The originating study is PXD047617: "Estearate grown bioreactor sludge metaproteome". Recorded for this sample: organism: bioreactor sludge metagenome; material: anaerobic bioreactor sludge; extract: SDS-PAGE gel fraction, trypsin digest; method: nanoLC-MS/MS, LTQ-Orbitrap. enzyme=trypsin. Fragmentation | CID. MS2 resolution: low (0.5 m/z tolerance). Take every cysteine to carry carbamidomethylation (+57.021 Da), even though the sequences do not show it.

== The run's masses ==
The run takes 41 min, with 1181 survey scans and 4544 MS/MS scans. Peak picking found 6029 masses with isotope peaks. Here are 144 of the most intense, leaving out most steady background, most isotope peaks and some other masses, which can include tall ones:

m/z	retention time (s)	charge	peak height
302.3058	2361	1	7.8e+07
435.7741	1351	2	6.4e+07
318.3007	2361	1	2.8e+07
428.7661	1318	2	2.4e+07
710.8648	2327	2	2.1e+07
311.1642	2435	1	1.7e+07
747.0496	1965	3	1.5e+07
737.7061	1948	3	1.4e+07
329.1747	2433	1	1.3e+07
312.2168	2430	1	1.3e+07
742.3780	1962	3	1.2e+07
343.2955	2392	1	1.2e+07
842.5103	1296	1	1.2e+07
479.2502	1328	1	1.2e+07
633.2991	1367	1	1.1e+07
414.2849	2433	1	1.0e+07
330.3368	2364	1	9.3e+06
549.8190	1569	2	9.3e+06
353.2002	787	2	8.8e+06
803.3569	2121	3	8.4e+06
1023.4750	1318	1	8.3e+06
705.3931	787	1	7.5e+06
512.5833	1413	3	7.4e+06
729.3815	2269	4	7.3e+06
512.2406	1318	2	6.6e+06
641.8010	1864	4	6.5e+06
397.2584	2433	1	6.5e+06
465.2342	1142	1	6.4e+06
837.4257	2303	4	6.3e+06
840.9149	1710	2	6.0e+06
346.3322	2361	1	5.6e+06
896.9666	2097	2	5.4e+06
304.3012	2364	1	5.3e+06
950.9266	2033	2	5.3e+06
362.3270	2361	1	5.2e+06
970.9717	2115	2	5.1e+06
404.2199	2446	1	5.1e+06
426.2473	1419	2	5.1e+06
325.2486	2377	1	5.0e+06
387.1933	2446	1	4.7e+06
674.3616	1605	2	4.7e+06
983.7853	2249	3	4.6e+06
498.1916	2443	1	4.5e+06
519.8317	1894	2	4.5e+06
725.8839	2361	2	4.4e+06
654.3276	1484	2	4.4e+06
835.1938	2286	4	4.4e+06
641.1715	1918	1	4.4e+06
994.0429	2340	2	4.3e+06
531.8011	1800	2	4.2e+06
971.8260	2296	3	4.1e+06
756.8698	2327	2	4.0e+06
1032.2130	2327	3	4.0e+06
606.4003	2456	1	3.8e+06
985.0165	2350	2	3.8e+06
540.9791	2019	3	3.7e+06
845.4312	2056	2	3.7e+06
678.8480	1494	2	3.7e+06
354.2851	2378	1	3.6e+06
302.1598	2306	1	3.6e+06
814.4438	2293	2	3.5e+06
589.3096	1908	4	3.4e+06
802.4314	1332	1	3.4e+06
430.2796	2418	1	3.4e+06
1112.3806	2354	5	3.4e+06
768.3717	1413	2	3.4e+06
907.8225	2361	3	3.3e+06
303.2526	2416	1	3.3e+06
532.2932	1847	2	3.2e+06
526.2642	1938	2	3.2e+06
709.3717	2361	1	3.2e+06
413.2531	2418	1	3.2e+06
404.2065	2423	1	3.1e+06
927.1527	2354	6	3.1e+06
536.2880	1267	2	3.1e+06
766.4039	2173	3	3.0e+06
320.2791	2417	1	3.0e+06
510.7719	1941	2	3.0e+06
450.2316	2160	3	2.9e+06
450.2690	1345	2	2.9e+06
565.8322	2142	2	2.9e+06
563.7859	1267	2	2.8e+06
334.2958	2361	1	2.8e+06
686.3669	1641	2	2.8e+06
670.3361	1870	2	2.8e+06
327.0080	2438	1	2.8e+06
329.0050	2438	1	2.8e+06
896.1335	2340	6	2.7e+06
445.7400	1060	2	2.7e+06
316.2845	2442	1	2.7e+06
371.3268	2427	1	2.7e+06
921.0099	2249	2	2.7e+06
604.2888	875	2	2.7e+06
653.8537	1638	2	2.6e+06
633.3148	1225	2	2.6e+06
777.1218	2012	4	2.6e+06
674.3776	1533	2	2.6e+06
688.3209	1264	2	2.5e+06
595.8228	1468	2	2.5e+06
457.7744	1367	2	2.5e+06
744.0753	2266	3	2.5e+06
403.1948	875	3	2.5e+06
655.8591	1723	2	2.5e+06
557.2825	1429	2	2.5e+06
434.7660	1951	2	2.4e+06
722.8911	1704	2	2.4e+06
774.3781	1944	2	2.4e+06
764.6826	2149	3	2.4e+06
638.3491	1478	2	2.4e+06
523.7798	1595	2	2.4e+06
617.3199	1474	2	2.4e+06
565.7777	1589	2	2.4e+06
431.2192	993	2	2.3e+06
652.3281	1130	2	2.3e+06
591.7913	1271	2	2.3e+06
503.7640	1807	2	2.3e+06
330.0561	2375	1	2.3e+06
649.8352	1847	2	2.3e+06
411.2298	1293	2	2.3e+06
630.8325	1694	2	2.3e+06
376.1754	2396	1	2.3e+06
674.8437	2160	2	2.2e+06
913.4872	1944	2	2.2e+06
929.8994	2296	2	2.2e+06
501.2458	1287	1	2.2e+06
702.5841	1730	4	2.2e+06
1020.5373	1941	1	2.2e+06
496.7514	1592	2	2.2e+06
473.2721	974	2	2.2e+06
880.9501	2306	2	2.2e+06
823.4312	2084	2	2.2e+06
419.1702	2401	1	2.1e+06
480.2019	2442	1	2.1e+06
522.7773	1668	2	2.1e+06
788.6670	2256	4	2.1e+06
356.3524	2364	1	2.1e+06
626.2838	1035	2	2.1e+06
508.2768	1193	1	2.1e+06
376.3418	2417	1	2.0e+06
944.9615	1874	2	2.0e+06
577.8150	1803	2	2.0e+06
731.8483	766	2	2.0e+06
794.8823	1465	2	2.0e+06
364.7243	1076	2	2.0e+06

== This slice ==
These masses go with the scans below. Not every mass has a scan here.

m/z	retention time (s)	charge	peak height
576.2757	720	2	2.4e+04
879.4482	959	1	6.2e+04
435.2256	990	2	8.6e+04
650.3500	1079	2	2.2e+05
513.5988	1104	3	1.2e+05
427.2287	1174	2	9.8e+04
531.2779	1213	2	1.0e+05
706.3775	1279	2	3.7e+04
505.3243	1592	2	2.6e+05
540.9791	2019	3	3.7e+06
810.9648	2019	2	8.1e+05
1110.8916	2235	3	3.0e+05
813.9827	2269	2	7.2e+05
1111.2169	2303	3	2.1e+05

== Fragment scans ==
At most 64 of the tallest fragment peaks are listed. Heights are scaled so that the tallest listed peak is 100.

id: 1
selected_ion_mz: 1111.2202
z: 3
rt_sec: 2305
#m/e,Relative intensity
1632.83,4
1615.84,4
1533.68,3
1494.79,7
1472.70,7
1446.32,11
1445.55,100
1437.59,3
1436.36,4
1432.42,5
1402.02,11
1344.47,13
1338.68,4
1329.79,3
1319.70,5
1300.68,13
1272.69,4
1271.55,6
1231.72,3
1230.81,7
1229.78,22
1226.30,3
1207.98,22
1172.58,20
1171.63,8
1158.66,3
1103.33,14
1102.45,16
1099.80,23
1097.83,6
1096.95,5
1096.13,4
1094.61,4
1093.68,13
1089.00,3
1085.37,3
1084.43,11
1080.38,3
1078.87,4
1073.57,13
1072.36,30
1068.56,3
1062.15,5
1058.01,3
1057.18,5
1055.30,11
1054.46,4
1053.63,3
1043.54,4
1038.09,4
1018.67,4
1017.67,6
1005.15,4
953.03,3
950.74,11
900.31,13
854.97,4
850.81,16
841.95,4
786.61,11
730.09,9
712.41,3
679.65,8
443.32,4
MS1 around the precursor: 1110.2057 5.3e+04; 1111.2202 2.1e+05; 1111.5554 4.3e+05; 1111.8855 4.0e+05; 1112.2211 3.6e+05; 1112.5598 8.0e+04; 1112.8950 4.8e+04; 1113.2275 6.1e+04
Assignments:
1017.67	y9
1229.78	y11
730.09	y13^2+
786.61	y14^2+
850.81	y15^2+
950.74	y17^2+
1072.36	y19^2+
1207.98	y22^2+
1300.68	y24^2+
1344.47	y25^2+
1402.02	y26^2+
1445.55	y27^2+
1494.79	y28^2+
443.32	b5
1102.45	b12
1432.42	b15
1533.68	b16
1632.83	b17
1329.79	b26^2+
1084.43	b12-18
900.31	y16^2+ or b10-18
1172.58	y21^2+ or b13-17
1018.67	y9 M+1
1230.81	y11 M+1
Likeliest peptide: N[+0.9840]GNGVSDSGEALSGWTVQITKPDQSQVSVLTR (confidence 65%); alternatively NGN[+0.9840]GVSDSGEALSGWTVQITKPDQSQVSVLTR (confidence 30%)
The doubt is over which residue is modified.

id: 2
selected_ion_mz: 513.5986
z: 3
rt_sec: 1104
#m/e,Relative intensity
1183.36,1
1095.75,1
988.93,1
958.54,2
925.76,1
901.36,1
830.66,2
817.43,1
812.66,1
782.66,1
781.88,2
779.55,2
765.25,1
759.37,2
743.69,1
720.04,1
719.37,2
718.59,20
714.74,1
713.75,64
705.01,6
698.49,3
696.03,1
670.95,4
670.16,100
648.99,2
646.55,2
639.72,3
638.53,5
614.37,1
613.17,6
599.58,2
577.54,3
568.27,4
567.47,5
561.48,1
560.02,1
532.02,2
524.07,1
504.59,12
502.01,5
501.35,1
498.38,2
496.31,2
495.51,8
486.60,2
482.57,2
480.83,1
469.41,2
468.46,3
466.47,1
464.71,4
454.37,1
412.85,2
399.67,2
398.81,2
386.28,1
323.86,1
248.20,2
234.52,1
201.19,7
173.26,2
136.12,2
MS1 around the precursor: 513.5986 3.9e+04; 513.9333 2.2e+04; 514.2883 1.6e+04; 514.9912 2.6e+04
Assignments:
468.46	y4
567.47	y5
638.53	y6
577.54	y11^2+
613.17	y12^2+
670.16	y13^2+
713.75	y14^2+
201.19	b2
830.66	b8
498.38	b5-17
173.26	a2
639.72	y6 M+1
Likeliest peptide: ISNAEVESAAVSHPK (confidence 95%)

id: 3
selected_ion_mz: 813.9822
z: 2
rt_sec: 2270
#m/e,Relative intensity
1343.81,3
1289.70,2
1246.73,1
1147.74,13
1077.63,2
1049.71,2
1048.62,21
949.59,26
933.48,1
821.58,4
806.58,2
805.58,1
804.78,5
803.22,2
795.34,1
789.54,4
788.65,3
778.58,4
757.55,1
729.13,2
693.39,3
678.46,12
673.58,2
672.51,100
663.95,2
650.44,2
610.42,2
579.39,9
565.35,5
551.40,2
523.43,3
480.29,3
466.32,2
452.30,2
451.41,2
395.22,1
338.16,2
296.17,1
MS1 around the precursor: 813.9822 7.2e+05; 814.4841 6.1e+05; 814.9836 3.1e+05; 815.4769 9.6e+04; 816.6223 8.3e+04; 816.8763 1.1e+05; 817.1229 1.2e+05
Assignments:
451.41	y3
821.58	y7
949.59	y8
1048.62	y9
1147.74	y10
1343.81	y12
672.51	y12^2+
729.13	y13^2+
480.29	b5
579.39	b6
678.46	b7
806.58	b8
1077.63	b11
1289.70	b13
565.35	y10-18^2+
788.65	b8-18
789.54	b8-17
551.40	a6
778.58	a8
Likeliest peptide: LGIPVVVQPSSVIYR (confidence 99%)

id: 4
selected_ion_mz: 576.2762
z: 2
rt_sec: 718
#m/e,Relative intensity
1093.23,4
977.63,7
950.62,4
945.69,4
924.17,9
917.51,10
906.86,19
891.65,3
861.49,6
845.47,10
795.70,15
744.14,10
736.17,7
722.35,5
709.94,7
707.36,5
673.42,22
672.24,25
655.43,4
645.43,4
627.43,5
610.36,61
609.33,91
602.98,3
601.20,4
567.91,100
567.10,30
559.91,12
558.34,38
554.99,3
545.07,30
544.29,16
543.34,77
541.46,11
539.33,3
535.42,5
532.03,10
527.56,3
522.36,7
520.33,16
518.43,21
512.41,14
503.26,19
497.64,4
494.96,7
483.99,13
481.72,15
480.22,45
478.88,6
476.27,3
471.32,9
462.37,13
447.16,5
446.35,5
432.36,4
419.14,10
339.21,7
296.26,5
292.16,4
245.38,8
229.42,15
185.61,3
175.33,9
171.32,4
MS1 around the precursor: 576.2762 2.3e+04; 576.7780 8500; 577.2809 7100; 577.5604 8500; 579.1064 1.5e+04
Assignments:
175.33	y1
480.22	y4
609.33	y5
543.34	b5
672.24	b6
462.37	y4-18
707.36	y6-17
339.21	b3-18
655.43	b6-17
567.10	parent-18^2+
544.29	b5 M+1
Likeliest peptide: RAEADEAYAR (confidence 95%)

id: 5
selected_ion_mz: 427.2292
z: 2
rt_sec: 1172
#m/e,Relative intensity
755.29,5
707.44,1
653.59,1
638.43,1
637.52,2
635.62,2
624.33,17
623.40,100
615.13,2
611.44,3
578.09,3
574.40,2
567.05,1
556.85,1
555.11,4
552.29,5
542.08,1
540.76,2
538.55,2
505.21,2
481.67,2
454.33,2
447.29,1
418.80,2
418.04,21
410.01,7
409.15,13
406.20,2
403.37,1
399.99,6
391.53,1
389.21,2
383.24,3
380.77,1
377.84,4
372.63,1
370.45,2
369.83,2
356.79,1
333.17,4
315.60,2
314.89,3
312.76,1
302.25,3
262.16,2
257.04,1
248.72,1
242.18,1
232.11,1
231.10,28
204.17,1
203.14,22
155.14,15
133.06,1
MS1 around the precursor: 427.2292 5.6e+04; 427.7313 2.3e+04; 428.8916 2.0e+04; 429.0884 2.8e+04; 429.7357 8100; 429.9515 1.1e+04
Assignments:
552.29	y4
623.40	y5
377.84	y6^2+
231.10	b2
302.25	b3
203.14	a2
418.04	parent-18^2+
624.33	y5 M+1
Likeliest peptide: VMAYIEK (confidence 99%)

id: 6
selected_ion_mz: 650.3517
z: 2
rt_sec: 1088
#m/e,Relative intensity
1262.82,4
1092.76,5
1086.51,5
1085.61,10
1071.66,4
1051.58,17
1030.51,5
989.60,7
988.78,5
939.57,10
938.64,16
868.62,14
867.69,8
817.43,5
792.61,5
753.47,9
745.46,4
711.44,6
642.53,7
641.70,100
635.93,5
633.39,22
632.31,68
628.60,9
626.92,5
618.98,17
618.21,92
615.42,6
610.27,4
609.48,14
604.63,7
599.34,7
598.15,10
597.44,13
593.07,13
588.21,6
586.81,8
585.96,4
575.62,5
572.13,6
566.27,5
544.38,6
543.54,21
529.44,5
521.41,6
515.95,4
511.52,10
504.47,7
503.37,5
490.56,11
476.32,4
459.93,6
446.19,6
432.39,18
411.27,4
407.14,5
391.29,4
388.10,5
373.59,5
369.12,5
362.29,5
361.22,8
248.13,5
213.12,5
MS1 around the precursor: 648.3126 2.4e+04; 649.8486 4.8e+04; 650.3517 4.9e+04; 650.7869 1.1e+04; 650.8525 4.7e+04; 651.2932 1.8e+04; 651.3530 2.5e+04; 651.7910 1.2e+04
Assignments:
248.13	y2
503.37	y5
753.47	y7
1085.61	y10
543.54	y10^2+
593.07	y11^2+
1051.58	b10
529.44	b5-17
432.39	y4 or b4
867.69	y8 or b8
938.64	y9 or b9
1086.51	y10 M+1
Likeliest peptide: NVM[+15.9949]ANHIAAITK selected as M+1 (confidence 98%)

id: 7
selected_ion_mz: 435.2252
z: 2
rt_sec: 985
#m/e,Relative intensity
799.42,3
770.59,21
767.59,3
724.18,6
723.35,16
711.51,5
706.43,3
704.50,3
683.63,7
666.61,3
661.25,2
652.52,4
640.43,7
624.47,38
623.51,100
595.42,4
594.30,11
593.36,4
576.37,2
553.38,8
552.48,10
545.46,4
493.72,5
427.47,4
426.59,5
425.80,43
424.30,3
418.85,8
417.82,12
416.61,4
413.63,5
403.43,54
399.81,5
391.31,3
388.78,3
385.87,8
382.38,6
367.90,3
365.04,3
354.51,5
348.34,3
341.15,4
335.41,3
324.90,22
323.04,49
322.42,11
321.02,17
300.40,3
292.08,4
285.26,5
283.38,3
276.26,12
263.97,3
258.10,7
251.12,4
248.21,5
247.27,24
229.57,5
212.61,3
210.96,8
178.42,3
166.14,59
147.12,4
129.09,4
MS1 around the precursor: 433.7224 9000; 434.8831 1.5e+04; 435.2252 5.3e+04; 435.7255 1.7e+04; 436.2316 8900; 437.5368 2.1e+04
Compared with scan 5, this peptide measures about 15.99 Da heavier. The peaks in common include that scan's y4 and y5. Shifted by that mass, divided by the ion's charge: that scan's b2 to 247.27, y6^2+ to 385.87.
Assignments:
276.26	y2
552.48	y4
623.51	y5
770.59	y6
385.87	y6^2+
247.27	b2
594.30	b5
723.35	b6
576.37	b5-18
425.80	parent-18^2+
595.42	b5 M+1
624.47	y5 M+1
724.18	b6 M+1
Likeliest peptide: VM[+15.9949]AYIEK (confidence 99%)

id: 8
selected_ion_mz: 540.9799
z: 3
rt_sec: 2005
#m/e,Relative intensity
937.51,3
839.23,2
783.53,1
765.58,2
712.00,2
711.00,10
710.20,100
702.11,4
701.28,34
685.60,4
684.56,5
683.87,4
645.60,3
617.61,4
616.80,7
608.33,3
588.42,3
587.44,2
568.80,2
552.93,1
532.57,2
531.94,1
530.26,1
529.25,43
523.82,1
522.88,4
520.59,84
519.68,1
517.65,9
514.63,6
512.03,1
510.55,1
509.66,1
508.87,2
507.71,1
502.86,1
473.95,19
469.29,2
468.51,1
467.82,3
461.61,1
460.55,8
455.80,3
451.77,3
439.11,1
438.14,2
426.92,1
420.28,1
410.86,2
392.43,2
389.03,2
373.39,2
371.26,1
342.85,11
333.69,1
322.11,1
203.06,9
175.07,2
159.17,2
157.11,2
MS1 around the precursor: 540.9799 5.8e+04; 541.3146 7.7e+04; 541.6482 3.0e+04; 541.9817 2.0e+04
Assignments:
684.56	y6
342.85	y6^2+
710.20	y12^2+
473.95	y12^3+
203.06	b2
588.42	b5
701.28	b6
937.51	b8
410.86	b7-18^2+
517.65	y9^2+ or b9^2+
702.11	b6 M+1
Likeliest peptide: TTWQAIHVPTIVVR (confidence 99%)

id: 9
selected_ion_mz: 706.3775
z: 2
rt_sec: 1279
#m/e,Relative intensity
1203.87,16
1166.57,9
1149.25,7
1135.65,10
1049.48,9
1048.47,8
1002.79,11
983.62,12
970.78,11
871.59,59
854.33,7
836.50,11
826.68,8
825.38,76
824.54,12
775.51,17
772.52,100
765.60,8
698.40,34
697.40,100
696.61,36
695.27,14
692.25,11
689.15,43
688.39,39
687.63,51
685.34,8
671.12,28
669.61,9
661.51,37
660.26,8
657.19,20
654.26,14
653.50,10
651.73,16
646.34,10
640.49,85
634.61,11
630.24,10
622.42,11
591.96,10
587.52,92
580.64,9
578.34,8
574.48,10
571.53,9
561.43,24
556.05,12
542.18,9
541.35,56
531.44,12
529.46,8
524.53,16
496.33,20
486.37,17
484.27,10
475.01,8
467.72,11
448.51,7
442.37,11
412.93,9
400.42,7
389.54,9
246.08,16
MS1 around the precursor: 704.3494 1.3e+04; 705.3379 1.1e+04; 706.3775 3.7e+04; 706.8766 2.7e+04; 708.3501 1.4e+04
Assignments:
246.08	y2
587.52	y5
772.52	y7
871.59	y8
970.78	y9
657.19	y13^2+
442.37	b5
541.35	b6
640.49	b7
825.38	b9
1166.57	b12
854.33	y8-17
622.42	b7-18
542.18	b6 M+1
Likeliest peptide: VAEAAVVGQPDEVK (confidence 98%)

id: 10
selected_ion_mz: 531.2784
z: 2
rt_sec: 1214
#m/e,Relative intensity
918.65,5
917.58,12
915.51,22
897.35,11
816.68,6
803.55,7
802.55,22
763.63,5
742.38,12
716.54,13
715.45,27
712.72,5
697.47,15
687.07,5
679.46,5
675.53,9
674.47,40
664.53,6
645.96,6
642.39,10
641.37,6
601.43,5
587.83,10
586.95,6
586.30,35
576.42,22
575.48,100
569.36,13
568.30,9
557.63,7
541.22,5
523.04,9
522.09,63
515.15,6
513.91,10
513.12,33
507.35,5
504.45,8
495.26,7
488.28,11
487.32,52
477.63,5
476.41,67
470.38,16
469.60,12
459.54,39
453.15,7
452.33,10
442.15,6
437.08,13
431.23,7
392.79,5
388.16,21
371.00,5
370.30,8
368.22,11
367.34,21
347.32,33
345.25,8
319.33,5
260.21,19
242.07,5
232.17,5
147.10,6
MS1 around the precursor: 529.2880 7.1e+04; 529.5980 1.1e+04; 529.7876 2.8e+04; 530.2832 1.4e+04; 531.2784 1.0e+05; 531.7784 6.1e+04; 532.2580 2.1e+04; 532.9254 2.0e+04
Assignments:
147.10	y1
347.32	y3
476.41	y4
575.48	y5
674.47	y6
802.55	y7
917.58	y8
459.54	y8^2+
388.16	b4
487.32	b5
586.30	b6
715.45	b7
915.51	b9
242.07	b3-18
370.30	b4-18
568.30	b6-18
569.36	b6-17
697.47	b7-18
232.17	a3
260.21	b3 or y2
522.09	parent-18^2+
488.28	b5 M+1
576.42	y5 M+1
675.53	y6 M+1
716.54	b7 M+1
803.55	y7 M+1
918.65	y8 M+1
Likeliest peptide: SGDQVVESLK (confidence 99%)

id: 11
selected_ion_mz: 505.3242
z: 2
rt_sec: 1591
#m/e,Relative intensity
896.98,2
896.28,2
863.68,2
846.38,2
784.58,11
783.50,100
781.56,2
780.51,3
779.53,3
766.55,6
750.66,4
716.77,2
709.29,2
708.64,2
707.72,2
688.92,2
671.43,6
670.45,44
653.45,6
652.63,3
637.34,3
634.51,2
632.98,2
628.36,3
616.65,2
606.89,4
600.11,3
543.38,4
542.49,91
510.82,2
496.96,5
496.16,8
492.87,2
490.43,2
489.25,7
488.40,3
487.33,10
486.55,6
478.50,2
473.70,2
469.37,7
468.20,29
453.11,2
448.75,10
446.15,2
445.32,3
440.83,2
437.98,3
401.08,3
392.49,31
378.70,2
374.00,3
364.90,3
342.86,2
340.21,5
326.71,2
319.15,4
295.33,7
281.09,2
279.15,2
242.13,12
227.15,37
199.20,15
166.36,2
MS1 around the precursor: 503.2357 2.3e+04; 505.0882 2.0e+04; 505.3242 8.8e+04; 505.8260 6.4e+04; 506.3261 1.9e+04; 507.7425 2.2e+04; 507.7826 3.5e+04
Assignments:
445.32	y4
542.49	y5
670.45	y6
783.50	y7
392.49	y7^2+
448.75	y8^2+
227.15	b2
340.21	b3
468.20	b4
750.66	b7
242.13	y2-18
653.45	y6-17
766.55	y7-17
199.20	a2
496.16	parent-18^2+
469.37	b4 M+1
543.38	y5 M+1
671.43	y6 M+1
784.58	y7 M+1
Likeliest peptide: ILLQPANLK (confidence 99%)

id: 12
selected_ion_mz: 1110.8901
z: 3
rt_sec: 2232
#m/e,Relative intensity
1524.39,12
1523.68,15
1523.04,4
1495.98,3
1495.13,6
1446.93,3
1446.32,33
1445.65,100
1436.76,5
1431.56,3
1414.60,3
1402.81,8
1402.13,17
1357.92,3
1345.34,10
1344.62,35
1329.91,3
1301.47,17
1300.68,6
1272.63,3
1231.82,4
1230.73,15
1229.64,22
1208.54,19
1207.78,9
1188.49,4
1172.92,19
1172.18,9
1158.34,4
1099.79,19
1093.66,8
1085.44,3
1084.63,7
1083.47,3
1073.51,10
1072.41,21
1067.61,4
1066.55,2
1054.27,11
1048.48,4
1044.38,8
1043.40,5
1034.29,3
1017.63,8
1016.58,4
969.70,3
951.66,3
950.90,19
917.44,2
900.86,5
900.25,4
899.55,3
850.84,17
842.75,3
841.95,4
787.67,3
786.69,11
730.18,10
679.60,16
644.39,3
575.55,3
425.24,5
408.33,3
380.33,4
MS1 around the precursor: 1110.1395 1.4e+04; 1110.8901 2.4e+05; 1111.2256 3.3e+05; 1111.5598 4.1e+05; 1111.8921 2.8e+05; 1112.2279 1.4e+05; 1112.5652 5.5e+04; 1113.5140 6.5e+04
Assignments:
575.55	y5
1017.63	y9
1229.64	y11
1357.92	y12
679.60	y12^2+
730.18	y13^2+
786.69	y14^2+
850.84	y15^2+
950.90	y17^2+
1072.41	y19^2+
1172.18	y21^2+
1207.78	y22^2+
1300.68	y24^2+
1344.62	y25^2+
1402.13	y26^2+
1445.65	y27^2+
1523.68	y29^2+
1054.27	y30^3+
644.39	b7
917.44	b10
1188.49	b13
1431.56	b15
1099.79	b22^2+
425.24	b5-17
1083.47	b12-18
1414.60	b15-17
1230.73	y11 M+1
Likeliest peptide: NGNGVSDSGEALSGWTVQITKPDQSQVSVLTR (confidence 99%)

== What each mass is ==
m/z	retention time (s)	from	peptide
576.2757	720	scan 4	RAEADEAYAR
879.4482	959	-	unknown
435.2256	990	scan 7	VM[+15.9949]AYIEK
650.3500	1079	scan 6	NVM[+15.9949]ANHIAAITK selected as M+1
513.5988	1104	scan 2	ISNAEVESAAVSHPK
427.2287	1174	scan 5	VMAYIEK
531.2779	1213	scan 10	SGDQVVESLK
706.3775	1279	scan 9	VAEAAVVGQPDEVK
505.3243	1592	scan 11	ILLQPANLK
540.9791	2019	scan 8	TTWQAIHVPTIVVR
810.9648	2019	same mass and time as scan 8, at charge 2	TTWQAIHVPTIVVR
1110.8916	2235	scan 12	NGNGVSDSGEALSGWTVQITKPDQSQVSVLTR
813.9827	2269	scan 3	LGIPVVVQPSSVIYR
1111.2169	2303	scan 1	N[+0.9840]GNGVSDSGEALSGWTVQITKPDQSQVSVLTR (site uncertain)